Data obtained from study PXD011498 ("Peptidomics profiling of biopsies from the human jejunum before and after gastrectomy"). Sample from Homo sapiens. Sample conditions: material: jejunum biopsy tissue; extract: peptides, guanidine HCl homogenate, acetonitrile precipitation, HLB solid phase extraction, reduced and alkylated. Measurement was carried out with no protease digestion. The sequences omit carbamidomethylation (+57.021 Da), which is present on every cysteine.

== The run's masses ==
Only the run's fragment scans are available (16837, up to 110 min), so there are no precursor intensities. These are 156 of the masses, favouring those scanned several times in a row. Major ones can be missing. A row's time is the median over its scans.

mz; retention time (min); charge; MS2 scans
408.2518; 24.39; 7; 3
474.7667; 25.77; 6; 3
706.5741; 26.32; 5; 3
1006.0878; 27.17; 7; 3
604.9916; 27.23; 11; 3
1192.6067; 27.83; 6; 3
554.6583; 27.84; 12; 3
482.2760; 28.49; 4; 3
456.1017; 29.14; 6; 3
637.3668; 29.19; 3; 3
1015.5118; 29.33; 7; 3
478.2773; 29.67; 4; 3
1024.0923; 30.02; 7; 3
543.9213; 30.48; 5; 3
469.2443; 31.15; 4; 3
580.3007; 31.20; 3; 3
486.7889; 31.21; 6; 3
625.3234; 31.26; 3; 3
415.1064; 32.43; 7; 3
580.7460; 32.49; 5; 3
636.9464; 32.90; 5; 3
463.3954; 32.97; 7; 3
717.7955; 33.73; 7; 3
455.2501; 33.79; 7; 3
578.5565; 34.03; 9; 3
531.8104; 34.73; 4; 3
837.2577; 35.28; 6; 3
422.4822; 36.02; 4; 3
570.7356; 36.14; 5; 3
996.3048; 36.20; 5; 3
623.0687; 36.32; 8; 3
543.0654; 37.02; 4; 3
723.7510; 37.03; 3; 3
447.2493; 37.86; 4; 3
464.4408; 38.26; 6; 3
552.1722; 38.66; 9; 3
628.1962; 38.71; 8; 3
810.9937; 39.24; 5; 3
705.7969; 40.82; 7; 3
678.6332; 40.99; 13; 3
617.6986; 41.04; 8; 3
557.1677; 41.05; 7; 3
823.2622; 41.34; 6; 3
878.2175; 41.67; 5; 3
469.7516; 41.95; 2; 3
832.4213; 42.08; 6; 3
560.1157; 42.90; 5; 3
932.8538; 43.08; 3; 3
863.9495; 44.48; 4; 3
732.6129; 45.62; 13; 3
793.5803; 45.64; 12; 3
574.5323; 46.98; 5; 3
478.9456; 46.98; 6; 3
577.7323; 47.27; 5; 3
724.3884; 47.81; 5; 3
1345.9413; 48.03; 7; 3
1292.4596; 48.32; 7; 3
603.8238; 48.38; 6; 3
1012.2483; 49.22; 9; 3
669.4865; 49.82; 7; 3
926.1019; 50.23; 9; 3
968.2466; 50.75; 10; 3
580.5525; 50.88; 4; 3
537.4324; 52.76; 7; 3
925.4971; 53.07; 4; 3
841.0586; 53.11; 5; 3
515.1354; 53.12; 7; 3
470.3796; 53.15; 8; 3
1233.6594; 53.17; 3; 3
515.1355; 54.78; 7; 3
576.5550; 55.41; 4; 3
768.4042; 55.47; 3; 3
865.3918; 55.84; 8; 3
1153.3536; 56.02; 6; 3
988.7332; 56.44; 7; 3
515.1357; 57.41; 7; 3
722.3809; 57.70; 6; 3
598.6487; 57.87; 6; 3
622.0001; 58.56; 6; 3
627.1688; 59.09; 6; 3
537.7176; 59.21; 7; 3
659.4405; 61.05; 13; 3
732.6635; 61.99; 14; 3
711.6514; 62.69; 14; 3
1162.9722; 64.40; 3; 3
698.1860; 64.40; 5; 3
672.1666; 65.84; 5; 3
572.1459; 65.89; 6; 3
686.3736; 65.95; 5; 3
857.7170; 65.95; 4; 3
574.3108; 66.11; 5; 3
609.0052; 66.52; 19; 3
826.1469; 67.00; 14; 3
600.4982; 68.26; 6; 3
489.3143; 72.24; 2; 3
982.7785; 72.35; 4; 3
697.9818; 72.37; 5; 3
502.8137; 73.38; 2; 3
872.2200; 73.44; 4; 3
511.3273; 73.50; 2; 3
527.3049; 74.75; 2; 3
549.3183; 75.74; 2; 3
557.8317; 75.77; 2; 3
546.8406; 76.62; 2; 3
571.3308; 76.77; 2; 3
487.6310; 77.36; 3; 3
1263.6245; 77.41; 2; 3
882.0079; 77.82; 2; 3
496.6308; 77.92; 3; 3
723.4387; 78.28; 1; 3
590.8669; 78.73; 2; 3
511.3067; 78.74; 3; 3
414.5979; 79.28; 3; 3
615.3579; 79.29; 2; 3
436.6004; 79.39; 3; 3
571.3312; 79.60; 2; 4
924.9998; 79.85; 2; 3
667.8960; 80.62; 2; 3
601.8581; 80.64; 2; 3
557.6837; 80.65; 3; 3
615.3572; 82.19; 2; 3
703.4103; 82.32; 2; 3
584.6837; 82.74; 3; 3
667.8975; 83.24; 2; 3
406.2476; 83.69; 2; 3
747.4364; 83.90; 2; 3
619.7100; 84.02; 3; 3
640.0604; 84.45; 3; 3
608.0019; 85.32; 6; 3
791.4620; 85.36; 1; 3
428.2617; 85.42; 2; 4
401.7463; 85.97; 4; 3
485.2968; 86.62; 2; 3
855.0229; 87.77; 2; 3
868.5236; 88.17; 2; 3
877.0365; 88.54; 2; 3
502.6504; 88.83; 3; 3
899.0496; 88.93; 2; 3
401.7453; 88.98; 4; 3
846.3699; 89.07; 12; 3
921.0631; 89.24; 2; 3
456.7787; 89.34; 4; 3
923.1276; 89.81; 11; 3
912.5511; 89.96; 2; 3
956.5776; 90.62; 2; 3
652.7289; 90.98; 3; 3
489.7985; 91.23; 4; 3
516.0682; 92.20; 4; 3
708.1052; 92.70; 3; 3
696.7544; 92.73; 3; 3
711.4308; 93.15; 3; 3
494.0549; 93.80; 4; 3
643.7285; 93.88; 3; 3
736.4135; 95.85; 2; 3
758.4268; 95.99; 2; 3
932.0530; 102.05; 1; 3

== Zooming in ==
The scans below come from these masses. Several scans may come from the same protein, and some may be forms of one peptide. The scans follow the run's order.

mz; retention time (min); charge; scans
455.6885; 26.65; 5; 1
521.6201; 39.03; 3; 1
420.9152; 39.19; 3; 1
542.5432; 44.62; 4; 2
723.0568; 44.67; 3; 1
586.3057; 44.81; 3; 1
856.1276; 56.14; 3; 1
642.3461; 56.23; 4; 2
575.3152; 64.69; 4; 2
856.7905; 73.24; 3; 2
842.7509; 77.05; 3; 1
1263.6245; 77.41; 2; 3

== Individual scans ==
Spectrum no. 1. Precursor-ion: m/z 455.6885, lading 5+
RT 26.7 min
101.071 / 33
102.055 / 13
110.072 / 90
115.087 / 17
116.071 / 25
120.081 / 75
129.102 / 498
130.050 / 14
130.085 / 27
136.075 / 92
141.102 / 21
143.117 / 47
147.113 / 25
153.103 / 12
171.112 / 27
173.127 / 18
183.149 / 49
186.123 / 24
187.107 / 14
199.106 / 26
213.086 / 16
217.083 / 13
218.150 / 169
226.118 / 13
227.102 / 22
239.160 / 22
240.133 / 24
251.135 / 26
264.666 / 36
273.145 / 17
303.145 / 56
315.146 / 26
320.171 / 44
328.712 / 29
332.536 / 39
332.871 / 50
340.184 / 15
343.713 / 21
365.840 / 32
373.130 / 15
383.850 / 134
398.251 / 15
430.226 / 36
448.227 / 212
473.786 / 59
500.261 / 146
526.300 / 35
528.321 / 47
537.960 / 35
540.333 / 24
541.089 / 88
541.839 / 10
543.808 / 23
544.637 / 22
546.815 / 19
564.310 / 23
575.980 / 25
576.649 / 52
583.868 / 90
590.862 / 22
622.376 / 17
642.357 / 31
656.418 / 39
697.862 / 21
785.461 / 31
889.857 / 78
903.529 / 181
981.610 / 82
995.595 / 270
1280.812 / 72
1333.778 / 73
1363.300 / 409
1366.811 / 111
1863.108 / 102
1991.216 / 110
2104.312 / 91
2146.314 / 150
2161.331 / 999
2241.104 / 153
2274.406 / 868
Likeliest peptide: IGLKLRGKDIGKPIEKGPRAK
Certainty: near certain, 99%
Annotated peaks:
ion	m/z
y1	147.113
y2	218.150
y5	528.321
y5^2	264.666
y6	656.418
y6^2	328.712
y7	785.461
y9	995.595
y9^3	332.536
y11^2	590.862
y17	1863.108
y18	1991.216
y19	2104.312
y20	2161.331
b2	171.112
b9	981.610
b15^3	540.333
y1-H2O	129.102
y1-NH3	130.085
b2-H2O	153.103
a2	143.117
precursor	2274.406
internal PIE	340.184
immonium E	102.055

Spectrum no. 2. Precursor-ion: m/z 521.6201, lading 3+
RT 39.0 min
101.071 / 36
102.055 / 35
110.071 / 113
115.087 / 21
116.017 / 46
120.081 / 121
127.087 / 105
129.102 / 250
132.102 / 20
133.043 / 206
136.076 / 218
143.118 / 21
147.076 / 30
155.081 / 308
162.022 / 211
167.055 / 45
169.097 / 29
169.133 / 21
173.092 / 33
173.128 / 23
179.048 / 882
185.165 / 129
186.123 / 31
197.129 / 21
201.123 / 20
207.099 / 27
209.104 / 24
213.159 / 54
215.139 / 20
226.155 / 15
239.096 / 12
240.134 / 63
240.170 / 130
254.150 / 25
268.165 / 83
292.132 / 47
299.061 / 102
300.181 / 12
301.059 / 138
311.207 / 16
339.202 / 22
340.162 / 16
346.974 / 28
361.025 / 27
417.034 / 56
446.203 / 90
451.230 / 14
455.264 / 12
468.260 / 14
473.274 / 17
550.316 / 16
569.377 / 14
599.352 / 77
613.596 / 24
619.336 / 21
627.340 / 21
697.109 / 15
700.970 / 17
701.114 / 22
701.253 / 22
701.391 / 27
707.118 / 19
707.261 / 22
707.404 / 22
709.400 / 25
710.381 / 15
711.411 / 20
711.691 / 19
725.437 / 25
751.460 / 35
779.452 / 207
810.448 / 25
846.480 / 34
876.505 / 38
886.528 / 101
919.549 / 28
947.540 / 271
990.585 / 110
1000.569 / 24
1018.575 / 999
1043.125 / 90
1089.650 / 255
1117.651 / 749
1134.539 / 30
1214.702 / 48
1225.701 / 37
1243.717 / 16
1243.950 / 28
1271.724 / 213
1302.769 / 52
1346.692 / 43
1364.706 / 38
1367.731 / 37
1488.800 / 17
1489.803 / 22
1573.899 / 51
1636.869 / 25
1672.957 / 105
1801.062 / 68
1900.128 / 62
Likeliest peptide: TALHRTVPAAVPGIC
Certainty: near certain, 99%
Annotated peaks:
ion	m/z
y1	179.048
y2	292.132
y4	446.203
b2	173.092
b7	779.452
b8	876.505
b9	947.540
b10	1018.575
b11	1117.651
b12	1214.702
b13	1271.724
b2-H2O	155.081
b3-H2O	268.165
b10-H2O	1000.569
b11-H2O^2	550.316
a7	751.460
a9	919.549
a10	990.585
a11	1089.650
internal PA	169.097
internal VP-CO	169.133
internal TV-CO	173.128
internal VP	197.129
internal TV	201.123
internal PAA	240.134
internal VPG	254.150
internal VPAA	339.202
immonium H	110.071
immonium C(cam)	133.043

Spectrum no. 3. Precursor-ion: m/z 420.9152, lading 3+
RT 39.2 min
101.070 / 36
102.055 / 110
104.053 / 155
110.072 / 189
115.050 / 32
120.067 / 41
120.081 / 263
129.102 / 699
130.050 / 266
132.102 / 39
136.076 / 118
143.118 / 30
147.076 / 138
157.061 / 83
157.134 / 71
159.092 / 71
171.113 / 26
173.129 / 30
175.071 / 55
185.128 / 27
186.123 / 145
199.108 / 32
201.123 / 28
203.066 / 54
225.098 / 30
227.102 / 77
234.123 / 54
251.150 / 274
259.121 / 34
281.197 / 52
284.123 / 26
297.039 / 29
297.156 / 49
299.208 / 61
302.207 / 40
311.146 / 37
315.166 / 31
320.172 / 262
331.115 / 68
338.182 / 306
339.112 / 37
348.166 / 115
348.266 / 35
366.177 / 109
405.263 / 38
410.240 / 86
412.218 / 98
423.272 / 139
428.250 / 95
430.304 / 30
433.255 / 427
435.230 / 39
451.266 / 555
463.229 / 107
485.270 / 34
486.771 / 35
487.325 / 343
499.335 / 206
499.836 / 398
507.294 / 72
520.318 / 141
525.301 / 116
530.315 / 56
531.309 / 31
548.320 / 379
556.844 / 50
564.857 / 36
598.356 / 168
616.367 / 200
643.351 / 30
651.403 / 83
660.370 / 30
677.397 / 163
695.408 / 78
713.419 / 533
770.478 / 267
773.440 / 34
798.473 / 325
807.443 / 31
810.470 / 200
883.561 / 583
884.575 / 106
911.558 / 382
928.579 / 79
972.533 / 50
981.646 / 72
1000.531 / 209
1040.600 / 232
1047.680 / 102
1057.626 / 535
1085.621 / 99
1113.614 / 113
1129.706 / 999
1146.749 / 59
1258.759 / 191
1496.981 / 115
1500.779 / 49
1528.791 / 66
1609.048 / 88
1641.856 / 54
Likeliest peptide: IHSLPPEGKLGI
Certainty: near certain, 99%
Annotated peaks:
ion	m/z
y1	132.102
y3	302.207
y4	430.304
y5	487.325
y6	616.367
y7	713.419
y8	810.470
b2	251.150
b3	338.182
b4	451.266
b5	548.320
y2-H2O	171.113
y6-H2O	598.356
y7-H2O	695.408
b3-H2O	320.172
b4-H2O	433.255
a4	423.272
internal PEG	284.123
internal EGK-H2O	297.156
internal GKL	299.208
internal EGK	315.166
internal PEGK	412.218
internal EGKL	428.250
internal PEGKL	525.301
immonium E	102.055
immonium H	110.072

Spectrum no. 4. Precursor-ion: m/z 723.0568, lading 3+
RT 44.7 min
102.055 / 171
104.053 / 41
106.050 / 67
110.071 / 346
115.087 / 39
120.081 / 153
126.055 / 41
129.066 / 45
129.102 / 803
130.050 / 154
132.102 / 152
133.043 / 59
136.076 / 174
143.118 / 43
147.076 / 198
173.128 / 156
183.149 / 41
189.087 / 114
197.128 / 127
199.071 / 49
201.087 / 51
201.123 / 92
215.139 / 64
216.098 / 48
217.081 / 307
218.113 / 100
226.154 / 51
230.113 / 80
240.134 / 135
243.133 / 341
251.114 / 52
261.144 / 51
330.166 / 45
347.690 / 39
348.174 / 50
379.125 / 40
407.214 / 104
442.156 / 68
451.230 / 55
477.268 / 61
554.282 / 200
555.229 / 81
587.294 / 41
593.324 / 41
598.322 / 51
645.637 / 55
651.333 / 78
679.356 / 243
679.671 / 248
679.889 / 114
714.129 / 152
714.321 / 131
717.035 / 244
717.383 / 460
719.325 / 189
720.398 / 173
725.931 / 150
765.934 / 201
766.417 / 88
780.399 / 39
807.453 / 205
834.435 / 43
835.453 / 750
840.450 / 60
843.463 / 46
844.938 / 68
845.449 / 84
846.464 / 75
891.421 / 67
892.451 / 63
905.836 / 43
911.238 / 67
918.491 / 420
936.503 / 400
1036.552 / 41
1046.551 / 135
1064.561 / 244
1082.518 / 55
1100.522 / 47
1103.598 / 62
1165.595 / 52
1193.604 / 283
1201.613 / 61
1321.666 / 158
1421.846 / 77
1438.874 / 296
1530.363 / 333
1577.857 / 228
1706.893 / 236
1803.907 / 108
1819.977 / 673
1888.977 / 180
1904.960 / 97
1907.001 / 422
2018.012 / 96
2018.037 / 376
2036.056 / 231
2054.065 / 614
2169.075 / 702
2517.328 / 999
Likeliest peptide: (+42.01)-AHRFPALTQEQKKELSEI
Certainty: near certain, 99%
Annotated peaks:
ion	m/z
y1	132.102
y2	261.144
y3	348.174
y9	1103.598
b2	251.114
b3	407.214
b4	554.282
b5	651.333
b7	835.453
b8	936.503
b9	1064.561
b10	1193.604
b11	1321.666
b13	1577.857
b14	1706.893
b15	1819.977
b16	1907.001
b17	2036.056
y2-H2O	243.133
y3-H2O	330.166
b8-H2O	918.491
b9-H2O	1046.551
b14-H2O^2	844.938
b17-H2O	2018.037
precursor-NH3^3	717.383
internal LS-CO	173.128
internal SE-CO	189.087
internal LT-H2O	197.128
internal SE-H2O	199.071
internal LS	201.123
internal LT	215.139
internal SE	217.081
internal TQ	230.113
immonium E	102.055
immonium H	110.071
immonium F	120.081

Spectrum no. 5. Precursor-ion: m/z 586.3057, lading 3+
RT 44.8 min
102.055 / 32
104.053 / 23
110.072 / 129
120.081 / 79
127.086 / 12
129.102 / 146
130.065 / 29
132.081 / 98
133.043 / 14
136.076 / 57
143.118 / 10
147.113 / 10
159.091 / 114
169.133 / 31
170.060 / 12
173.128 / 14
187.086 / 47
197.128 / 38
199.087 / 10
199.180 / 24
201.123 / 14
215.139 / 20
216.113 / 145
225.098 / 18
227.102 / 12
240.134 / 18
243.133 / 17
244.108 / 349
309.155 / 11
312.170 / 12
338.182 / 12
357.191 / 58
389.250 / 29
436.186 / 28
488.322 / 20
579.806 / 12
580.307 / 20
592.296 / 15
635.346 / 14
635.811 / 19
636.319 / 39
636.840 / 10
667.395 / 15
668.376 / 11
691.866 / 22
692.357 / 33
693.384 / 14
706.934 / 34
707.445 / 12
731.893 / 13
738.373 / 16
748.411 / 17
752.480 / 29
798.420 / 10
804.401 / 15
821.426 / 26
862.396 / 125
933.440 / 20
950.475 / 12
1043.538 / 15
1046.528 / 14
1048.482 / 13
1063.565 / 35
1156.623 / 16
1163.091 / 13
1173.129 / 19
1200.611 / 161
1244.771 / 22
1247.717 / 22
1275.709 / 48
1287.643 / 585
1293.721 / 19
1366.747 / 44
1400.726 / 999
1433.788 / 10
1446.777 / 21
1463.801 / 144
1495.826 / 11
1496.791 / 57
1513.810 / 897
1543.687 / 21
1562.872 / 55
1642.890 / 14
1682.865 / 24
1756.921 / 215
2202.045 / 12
Likeliest peptide: GWILSHLETYRRPE
Certainty: very likely, 90%
Annotated peaks:
ion	m/z
y6	821.426
y7	950.475
y10	1287.643
y11	1400.726
y12	1513.810
b2	244.108
b3	357.191
b10	1200.611
y2-H2O	227.102
y6-NH3	804.401
y7-NH3	933.440
y8-NH3	1046.528
y9-NH3^2	592.296
y10-NH3^2	635.811
y11-H2O^2	691.866
y11-NH3^2	692.357
y12-NH3	1496.791
y12-H2O^2	748.411
y13-NH3	1682.865
a2	216.113
precursor-H2O^3	580.307
precursor	1756.921
internal LS-CO	173.128
internal LS	201.123
internal LE-CO	215.139
internal SH	225.098
internal LE	243.133
internal LSH	338.182
immonium E	102.055
immonium H	110.072
immonium Y	136.076
immonium W	159.091

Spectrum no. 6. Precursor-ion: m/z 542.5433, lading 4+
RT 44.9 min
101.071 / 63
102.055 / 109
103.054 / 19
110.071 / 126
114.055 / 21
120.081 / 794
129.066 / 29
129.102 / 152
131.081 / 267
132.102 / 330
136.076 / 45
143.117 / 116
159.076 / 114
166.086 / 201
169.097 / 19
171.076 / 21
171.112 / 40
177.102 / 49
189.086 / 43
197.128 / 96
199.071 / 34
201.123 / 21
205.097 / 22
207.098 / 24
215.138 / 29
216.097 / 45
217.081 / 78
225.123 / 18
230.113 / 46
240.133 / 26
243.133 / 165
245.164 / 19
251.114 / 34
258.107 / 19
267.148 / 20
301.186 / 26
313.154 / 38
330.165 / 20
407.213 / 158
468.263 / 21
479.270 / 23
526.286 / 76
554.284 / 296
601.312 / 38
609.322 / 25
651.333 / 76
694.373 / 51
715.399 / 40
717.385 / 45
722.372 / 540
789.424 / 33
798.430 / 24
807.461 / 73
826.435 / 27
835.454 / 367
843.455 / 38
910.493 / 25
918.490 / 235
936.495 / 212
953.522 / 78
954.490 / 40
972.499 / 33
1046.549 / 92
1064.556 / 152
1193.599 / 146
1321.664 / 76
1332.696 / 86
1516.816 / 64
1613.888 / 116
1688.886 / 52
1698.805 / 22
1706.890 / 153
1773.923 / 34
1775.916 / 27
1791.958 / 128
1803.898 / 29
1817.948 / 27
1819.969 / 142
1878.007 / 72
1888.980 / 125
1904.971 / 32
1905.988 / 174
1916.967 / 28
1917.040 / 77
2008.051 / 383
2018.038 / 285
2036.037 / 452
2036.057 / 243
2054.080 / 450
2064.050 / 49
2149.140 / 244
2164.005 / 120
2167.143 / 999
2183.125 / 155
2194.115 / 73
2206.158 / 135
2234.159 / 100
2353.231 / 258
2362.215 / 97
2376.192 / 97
The same neutral mass as scan 4, in a different charge state and at about the same time. The peaks in common include scan 4's b8, b9, b10, b11, b14, b15, b17 and y1.
Likeliest peptide: (+42.01)-AHRFPALTQEQKKELSEI
Certainty: near certain, 99%
Annotated peaks:
ion	m/z
y1	132.102
y11	1332.696
y13	1516.816
y14	1613.888
y16	1917.040
y17	2054.080
b1	114.055
b2	251.114
b3	407.213
b4	554.284
b5	651.333
b6	722.372
b7	835.454
b8	936.495
b9	1064.556
b10	1193.599
b11	1321.664
b13^2	789.424
b14	1706.890
b15	1819.969
b15^2	910.493
b17	2036.057
y2-H2O	243.133
y3-H2O	330.165
y8-NH3^2	479.270
y14-H2O^2	798.430
b8-H2O	918.490
b9-H2O	1046.549
b14-H2O	1688.886
b16-H2O	1888.980
b17-H2O	2018.038
a4	526.286
a6	694.373
a7	807.461
a17	2008.051
precursor	2167.143
internal PA	169.097
internal SE-CO	189.086
internal LT-H2O	197.128
internal SE-H2O	199.071
internal LS	201.123
internal LT	215.138
internal SE	217.081
internal TQ	230.113
internal QE	258.107
immonium Q	101.071
immonium E	102.055
immonium H	110.071
immonium F	120.081

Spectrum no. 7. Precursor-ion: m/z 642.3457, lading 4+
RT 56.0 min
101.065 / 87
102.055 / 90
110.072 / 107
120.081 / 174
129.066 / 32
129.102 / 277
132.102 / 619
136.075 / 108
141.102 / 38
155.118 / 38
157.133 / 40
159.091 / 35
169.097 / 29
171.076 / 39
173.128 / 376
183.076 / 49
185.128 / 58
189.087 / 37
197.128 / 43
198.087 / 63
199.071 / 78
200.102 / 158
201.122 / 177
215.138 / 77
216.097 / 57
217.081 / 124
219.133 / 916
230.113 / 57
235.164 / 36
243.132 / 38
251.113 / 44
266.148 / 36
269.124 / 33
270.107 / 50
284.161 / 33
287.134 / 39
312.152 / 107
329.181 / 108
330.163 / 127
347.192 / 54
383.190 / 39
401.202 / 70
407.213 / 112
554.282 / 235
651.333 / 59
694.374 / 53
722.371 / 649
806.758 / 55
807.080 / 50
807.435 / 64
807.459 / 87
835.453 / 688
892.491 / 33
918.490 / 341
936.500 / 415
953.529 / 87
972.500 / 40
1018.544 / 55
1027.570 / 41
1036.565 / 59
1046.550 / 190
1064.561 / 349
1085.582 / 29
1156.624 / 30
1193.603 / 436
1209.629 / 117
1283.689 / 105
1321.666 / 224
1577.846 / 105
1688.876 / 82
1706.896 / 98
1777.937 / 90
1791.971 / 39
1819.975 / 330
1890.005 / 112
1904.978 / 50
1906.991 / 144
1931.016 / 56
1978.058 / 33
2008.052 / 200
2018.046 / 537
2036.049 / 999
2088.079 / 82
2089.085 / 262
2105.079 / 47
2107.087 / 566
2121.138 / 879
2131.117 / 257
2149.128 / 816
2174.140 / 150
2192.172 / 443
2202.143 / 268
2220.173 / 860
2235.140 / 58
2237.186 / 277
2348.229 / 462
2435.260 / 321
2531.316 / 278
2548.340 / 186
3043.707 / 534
Compared with scan 4, the neutral mass is about 399.21 Da heavier. The peaks in common include that scan's b9, b10, b11, b13, b14, b15, b17 and y1.
Likeliest peptide: (+42.01)-AHRFPALTQEQKKELSEIAQSI
Certainty: near certain, 99%
Annotated peaks:
ion	m/z
y1	132.102
y2	219.133
y3	347.192
b2	251.113
b3	407.213
b4	554.282
b5	651.333
b6	722.371
b7	835.453
b8	936.500
b9	1064.561
b10	1193.603
b11	1321.666
b13	1577.846
b14	1706.896
b15	1819.975
b17	2036.049
b18	2149.128
b19	2220.173
b20	2348.229
b21	2435.260
y2-H2O	201.122
y3-H2O	329.181
y3-NH3	330.163
y4-NH3	401.202
b8-H2O	918.490
b9-H2O	1046.550
b14-H2O	1688.876
b17-H2O	2018.046
b18-H2O	2131.117
b19-H2O	2202.143
b21-NH3^2	1209.629
a6	694.374
a7	807.459
a9	1036.565
a15	1791.971
a17	2008.052
a18	2121.138
a19	2192.172
precursor^2	1283.689
internal PA-CO	141.102
internal AL-CO	157.133
internal PA	169.097
internal AL	185.128
internal SE-CO	189.087
internal LT-H2O	197.128
internal QS-H2O	198.087
internal SE-H2O	199.071
internal AQ	200.102
internal LT	215.138
internal QS	216.097
internal SE	217.081
internal TQ	230.113
internal EL	243.132
internal AQS-H2O	269.124
internal AQS	287.134
immonium E	102.055
immonium H	110.072
immonium F	120.081

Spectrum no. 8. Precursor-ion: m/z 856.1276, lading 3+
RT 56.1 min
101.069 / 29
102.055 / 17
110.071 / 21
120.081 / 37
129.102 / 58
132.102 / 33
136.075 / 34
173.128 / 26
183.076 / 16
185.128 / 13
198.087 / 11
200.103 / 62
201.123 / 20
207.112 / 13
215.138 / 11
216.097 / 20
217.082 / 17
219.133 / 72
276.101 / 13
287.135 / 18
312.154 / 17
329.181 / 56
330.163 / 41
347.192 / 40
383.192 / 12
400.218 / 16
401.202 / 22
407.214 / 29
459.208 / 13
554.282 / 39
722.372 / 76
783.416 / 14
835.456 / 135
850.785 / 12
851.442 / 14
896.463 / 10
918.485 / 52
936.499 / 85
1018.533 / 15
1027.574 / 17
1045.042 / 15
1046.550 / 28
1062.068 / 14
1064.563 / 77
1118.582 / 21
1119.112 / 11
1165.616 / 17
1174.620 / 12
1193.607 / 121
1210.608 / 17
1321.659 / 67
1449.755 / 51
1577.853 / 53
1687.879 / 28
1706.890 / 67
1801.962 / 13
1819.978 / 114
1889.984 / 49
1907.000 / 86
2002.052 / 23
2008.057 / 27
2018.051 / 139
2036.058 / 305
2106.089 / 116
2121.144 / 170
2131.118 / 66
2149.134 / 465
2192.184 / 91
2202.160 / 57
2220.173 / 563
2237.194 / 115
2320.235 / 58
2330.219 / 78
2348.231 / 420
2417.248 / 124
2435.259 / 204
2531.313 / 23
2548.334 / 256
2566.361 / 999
The same neutral mass as scan 7, at another charge and at about the same time. Recurring here: that scan's b17, b18, b19, b20, b21, y1, y2 and y3.
Likeliest peptide: (+42.01)-AHRFPALTQEQKKELSEIAQSI
Certainty: near certain, 99%
Annotated peaks:
ion	m/z
y1	132.102
y2	219.133
y3	347.192
b3	407.214
b4	554.282
b6	722.372
b7	835.456
b8	936.499
b9	1064.563
b10	1193.607
b11	1321.659
b12	1449.755
b13	1577.853
b14	1706.890
b15	1819.978
b16	1907.000
b17	2036.058
b17^2	1018.533
b18	2149.134
b19	2220.173
b20	2348.231
b20^2	1174.620
b21	2435.259
y2-H2O	201.123
y3-H2O	329.181
y3-NH3	330.163
y4-H2O	400.218
y4-NH3	401.202
b8-H2O	918.485
b9-H2O	1046.550
b15-H2O	1801.962
b16-NH3	1889.984
b17-H2O	2018.051
b18-H2O	2131.118
b19-H2O	2202.160
b20-H2O	2330.219
b20-H2O^2	1165.616
b21-H2O	2417.248
a17	2008.057
a18	2121.144
a19	2192.184
a20	2320.235
precursor	2566.361
internal AL	185.128
internal QS-H2O	198.087
internal AQ	200.103
internal LT	215.138
internal QS	216.097
internal SE	217.082
internal AQS	287.135
internal ELSE	459.208
immonium E	102.055
immonium H	110.071
immonium F	120.081

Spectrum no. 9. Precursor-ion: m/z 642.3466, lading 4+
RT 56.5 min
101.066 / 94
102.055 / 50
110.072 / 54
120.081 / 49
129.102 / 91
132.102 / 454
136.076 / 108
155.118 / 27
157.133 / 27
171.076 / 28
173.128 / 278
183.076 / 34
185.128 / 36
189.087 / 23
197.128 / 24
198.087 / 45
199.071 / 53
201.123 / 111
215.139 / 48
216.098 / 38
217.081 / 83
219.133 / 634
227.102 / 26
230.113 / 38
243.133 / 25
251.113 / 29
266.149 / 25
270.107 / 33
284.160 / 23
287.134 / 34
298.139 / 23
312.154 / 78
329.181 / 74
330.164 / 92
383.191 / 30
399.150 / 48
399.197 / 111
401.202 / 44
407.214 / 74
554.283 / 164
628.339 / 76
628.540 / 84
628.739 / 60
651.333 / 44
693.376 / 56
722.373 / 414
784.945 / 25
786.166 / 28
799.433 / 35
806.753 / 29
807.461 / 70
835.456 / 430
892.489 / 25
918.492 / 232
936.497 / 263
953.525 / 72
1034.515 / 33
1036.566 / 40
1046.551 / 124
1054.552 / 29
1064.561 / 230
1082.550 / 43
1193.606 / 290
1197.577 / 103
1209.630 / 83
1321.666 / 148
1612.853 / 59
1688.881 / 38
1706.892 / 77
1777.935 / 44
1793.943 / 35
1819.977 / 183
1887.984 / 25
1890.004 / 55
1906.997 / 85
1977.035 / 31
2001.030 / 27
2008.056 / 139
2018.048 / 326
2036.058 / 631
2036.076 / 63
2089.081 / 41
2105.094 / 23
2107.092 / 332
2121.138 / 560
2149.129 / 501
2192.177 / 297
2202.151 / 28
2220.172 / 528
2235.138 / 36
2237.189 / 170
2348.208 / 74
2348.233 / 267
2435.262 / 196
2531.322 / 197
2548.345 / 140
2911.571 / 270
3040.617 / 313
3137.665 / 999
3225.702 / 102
The same precursor as scan 7. The peaks in common include that scan's b15, b17, b18, b19, b20, b21, y1 and y2.
Likeliest peptide: (+42.01)-AHRFPALTQEQKKELSEIAQSI
Certainty: near certain, 99%
Annotated peaks:
ion	m/z
y1	132.102
y2	219.133
b2	251.113
b3	407.214
b4	554.283
b5	651.333
b6	722.373
b7	835.456
b8	936.497
b9	1064.561
b10	1193.606
b11	1321.666
b14	1706.892
b15	1819.977
b16	1906.997
b17	2036.058
b18	2149.129
b19	2220.172
b20	2348.233
b21	2435.262
y2-H2O	201.123
y3-H2O	329.181
y3-NH3	330.164
y4-NH3	401.202
y14-H2O	1612.853
b8-H2O	918.492
b9-H2O	1046.551
b14-H2O	1688.881
b17-H2O	2018.048
b19-H2O	2202.151
b21-NH3^2	1209.630
a7	807.461
a9	1036.566
a17	2008.056
a18	2121.138
a19	2192.177
internal AL-CO	157.133
internal AL	185.128
internal SE-CO	189.087
internal LT-H2O	197.128
internal QS-H2O	198.087
internal SE-H2O	199.071
internal LT	215.139
internal QS	216.098
internal SE	217.081
internal TQ	230.113
internal EL	243.133
internal AQS	287.134
immonium E	102.055
immonium H	110.072
immonium F	120.081

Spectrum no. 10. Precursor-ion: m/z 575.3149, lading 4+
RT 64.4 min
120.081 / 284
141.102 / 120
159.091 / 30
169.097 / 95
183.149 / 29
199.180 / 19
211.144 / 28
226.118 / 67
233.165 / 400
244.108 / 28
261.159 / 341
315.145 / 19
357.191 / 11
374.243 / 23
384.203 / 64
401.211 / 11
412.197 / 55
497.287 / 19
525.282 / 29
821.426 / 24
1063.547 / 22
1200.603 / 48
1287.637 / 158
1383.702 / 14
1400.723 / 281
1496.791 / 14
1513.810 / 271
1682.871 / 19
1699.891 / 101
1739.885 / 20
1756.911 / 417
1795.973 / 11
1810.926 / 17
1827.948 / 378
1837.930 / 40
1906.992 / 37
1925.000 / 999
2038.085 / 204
Against scan 5, this peptide measures about 541.34 Da heavier. Recurring here: that scan's y6, y10, y11 and y12.
Likeliest peptide: FLLPAGWILSHLETYRRPE
Certainty: near certain, 99%
Annotated peaks:
ion	m/z
y3	401.211
y6	821.426
y8	1063.547
y9	1200.603
y10	1287.637
y11	1400.723
y12	1513.810
y13	1699.891
y14	1756.911
y15	1827.948
y16	1925.000
y17	2038.085
b2	261.159
b3	374.243
y11-NH3	1383.702
y12-NH3	1496.791
y13-NH3	1682.871
y14-NH3	1739.885
y15-NH3	1810.926
y16-H2O	1906.992
a2	233.165
internal PA-CO	141.102
internal PA	169.097
internal LP-CO	183.149
internal LP	211.144
internal PAG	226.118
internal GW	244.108
internal AGW	315.145
internal GWI	357.191
internal PAGW	412.197
internal PAGWI	525.282
immonium F	120.081
immonium W	159.091

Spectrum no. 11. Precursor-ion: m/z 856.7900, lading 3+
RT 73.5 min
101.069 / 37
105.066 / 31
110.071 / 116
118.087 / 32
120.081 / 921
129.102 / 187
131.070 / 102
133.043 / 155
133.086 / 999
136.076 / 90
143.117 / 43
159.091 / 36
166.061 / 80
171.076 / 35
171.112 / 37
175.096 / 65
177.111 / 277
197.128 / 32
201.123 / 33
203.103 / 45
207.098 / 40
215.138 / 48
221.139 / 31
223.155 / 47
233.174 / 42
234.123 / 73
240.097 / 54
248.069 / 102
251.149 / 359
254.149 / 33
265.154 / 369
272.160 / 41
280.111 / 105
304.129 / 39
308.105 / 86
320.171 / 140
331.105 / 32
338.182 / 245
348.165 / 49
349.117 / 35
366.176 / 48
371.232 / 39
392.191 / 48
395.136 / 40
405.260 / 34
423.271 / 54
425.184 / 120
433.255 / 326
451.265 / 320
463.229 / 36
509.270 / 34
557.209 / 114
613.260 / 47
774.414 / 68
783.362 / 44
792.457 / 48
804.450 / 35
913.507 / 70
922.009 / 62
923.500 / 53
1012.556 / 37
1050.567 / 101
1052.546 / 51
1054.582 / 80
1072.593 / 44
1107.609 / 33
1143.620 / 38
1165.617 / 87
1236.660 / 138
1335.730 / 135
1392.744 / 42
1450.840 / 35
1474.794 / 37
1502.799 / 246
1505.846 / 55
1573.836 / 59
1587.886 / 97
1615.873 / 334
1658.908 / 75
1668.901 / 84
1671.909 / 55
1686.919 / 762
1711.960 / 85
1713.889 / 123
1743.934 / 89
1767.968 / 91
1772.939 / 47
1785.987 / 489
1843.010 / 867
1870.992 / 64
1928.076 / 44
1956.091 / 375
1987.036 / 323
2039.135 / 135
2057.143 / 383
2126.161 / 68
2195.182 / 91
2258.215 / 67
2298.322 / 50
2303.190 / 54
Compared with scan 3, this peptide measures about 1307.62 Da heavier. Shared peaks include scan 3's b2, b3 and b4.
Likeliest peptide: IHSLPPEGKLGIMELAVGLTSCFV
Certainty: near certain, 99%
Annotated peaks:
ion	m/z
y1	118.087
y2	265.154
y3	425.184
y5	613.260
y7	783.362
b2	251.149
b3	338.182
b4	451.265
b7	774.414
b14	1502.799
b15	1615.873
b16	1686.919
b17	1785.987
b18	1843.010
b18^2	922.009
b19	1956.091
b20	2057.143
b21^2	1072.593
b3-H2O	320.171
b4-H2O	433.255
b16-H2O	1668.901
b17-H2O	1767.968
b20-H2O	2039.135
b21-H2O	2126.161
a2	223.155
a4	423.271
a15	1587.886
internal LG-CO	143.117
internal LG	171.112
internal LT-H2O	197.128
internal SL	201.123
internal LT	215.138
internal SC	248.069
internal GLT-H2O	254.149
internal GLT	272.160
internal CF-CO	280.111
internal CF	308.105
internal TSC-H2O	331.105
internal TSC	349.117
internal SCF	395.136
internal PPEGK	509.270
immonium H	110.071
immonium F	120.081
immonium C(cam)	133.043

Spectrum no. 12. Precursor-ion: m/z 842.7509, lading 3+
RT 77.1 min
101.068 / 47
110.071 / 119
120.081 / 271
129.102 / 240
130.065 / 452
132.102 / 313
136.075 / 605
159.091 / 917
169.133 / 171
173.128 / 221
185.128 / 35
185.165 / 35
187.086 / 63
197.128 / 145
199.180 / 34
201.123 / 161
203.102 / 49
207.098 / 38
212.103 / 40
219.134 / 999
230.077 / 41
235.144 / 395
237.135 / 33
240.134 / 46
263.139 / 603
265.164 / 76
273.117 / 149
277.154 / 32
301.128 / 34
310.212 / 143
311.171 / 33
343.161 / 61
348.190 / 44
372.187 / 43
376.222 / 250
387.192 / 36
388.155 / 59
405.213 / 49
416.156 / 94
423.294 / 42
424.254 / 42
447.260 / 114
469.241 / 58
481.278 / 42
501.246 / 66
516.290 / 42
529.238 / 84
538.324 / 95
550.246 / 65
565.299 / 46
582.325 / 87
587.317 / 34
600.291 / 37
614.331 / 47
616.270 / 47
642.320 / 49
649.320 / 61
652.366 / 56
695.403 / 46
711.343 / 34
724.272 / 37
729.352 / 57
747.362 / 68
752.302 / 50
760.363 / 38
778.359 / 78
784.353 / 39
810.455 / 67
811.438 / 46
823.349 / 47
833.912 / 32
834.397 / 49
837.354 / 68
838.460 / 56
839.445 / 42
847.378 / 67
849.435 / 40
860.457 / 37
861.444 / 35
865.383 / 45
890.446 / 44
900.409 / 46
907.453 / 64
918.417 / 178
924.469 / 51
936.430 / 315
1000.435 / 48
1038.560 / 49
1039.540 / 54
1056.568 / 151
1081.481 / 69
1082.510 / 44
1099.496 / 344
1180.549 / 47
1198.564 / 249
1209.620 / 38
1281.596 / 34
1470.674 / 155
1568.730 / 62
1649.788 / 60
Likeliest peptide: VYLASDESAYVTGNPVIIDGGWSL
Certainty: near certain, 99%
Annotated peaks:
ion	m/z
y1	132.102
y2	219.134
y3	405.213
y7	747.362
y8	860.457
y10	1056.568
b2	263.139
b3	376.222
b4	447.260
b6	649.320
b7	778.359
b9	936.430
b10	1099.496
b11	1198.564
b14	1470.674
y2-H2O	201.123
y5-H2O	501.246
y6-H2O	616.270
y7-H2O	729.352
y10-H2O	1038.560
y12-H2O	1209.620
b8-H2O	847.378
b9-H2O	918.417
b10-H2O	1081.481
b11-H2O	1180.549
b12-H2O	1281.596
a2	235.144
internal PV-CO	169.133
internal LA	185.128
internal PV	197.128
internal NP	212.103
internal DGG	230.077
internal TGN	273.117
internal YL	277.154
internal GGW	301.128
internal PVI	310.212
internal NPV	311.171
internal IDGG	343.161
internal YLA	348.190
internal VTGN	372.187
internal DGGW	416.156
internal PVII	423.294
internal NPVI	424.254
internal PVIID	538.324
immonium Y	136.075
immonium W	159.091

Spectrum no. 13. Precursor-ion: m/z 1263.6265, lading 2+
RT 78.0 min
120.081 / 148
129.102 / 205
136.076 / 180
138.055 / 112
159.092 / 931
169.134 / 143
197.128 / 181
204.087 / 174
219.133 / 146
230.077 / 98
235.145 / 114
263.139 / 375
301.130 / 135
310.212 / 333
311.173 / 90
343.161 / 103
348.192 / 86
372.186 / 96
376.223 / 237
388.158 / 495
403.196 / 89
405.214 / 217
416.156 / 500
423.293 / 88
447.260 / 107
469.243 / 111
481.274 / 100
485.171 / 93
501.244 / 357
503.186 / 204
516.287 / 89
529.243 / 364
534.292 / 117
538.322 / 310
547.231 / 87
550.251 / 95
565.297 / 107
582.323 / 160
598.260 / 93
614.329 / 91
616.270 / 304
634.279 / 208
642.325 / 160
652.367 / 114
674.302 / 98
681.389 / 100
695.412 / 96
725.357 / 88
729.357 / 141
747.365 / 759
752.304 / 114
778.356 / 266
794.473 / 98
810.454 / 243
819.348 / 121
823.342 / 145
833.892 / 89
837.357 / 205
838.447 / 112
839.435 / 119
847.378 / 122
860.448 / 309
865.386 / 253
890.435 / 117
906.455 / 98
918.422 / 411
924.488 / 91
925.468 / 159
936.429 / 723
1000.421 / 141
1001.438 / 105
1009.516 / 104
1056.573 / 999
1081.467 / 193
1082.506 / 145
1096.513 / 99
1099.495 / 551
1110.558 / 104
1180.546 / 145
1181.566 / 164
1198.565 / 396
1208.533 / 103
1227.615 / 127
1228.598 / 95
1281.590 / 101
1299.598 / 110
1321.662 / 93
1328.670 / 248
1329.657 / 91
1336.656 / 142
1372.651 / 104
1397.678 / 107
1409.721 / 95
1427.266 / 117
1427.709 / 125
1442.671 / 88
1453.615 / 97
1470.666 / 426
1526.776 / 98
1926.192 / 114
Same neutral mass as scan 12, in a different charge state. The peaks in common include scan 12's b10, b11, b14, y2, y3, y7, y8 and y10.
Likeliest peptide: VYLASDESAYVTGNPVIIDGGWSL
Certainty: near certain, 99%
Annotated peaks:
ion	m/z
y2	219.133
y3	405.214
y6	634.279
y7	747.365
y8	860.448
y10	1056.573
y12	1227.615
y13	1328.670
b2	263.139
b3	376.223
b4	447.260
b5	534.292
b7	778.356
b8	865.386
b9	936.429
b10	1099.495
b11	1198.565
b12	1299.598
b14	1470.666
y5-H2O	501.244
y6-H2O	616.270
y7-H2O	729.357
y14-H2O	1409.721
b5-H2O	516.287
b8-H2O	847.378
b9-H2O	918.422
b10-H2O	1081.467
b11-H2O	1180.546
b12-H2O	1281.590
a2	235.145
a14	1442.671
internal PV-CO	169.134
internal PV	197.128
internal DGG	230.077
internal GGW	301.130
internal PVI	310.212
internal NPV	311.173
internal IDGG	343.161
internal YLA	348.192
internal VTGN	372.186
internal GGWS	388.158
internal DGGW	416.156
internal PVII	423.293
internal PVIID	538.322
immonium Y	136.076
immonium W	159.092

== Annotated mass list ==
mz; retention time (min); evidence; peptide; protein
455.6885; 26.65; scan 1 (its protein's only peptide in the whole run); IGLKLRGKDIGKPIEKGPRAK; EDF1 (rests on one peptide)
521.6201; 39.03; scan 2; TALHRTVPAAVPGIC; ALDOB
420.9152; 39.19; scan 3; IHSLPPEGKLGI; COX8A
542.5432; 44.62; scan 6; (+42.01)-AHRFPALTQEQKKELSEI; ALDOB
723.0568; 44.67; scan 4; (+42.01)-AHRFPALTQEQKKELSEI; ALDOB
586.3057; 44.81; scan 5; GWILSHLETYRRPE; COX8A
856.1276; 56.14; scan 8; (+42.01)-AHRFPALTQEQKKELSEIAQSI; ALDOB
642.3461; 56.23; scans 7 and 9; (+42.01)-AHRFPALTQEQKKELSEIAQSI; ALDOB
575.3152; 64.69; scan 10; FLLPAGWILSHLETYRRPE; COX8A
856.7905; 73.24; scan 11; IHSLPPEGKLGIMELAVGLTSCFV; COX8A
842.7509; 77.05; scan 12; VYLASDESAYVTGNPVIIDGGWSL; BDH2
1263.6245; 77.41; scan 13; VYLASDESAYVTGNPVIIDGGWSL; BDH2

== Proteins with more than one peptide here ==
- Scans 2, 4, 6, 7, 8 and 9: 3 peptides of Fructose-bisphosphate aldolase B (ALDOB, P05062). These scans cover residues 2-23 and 255-269 of its 364 residues.
- Scans 3, 5, 10 and 11: 4 peptides of Cytochrome c oxidase subunit 8A, mitochondrial (COX8A, P10176). These scans cover residues 26-49 and 51-69 of its 69 residues.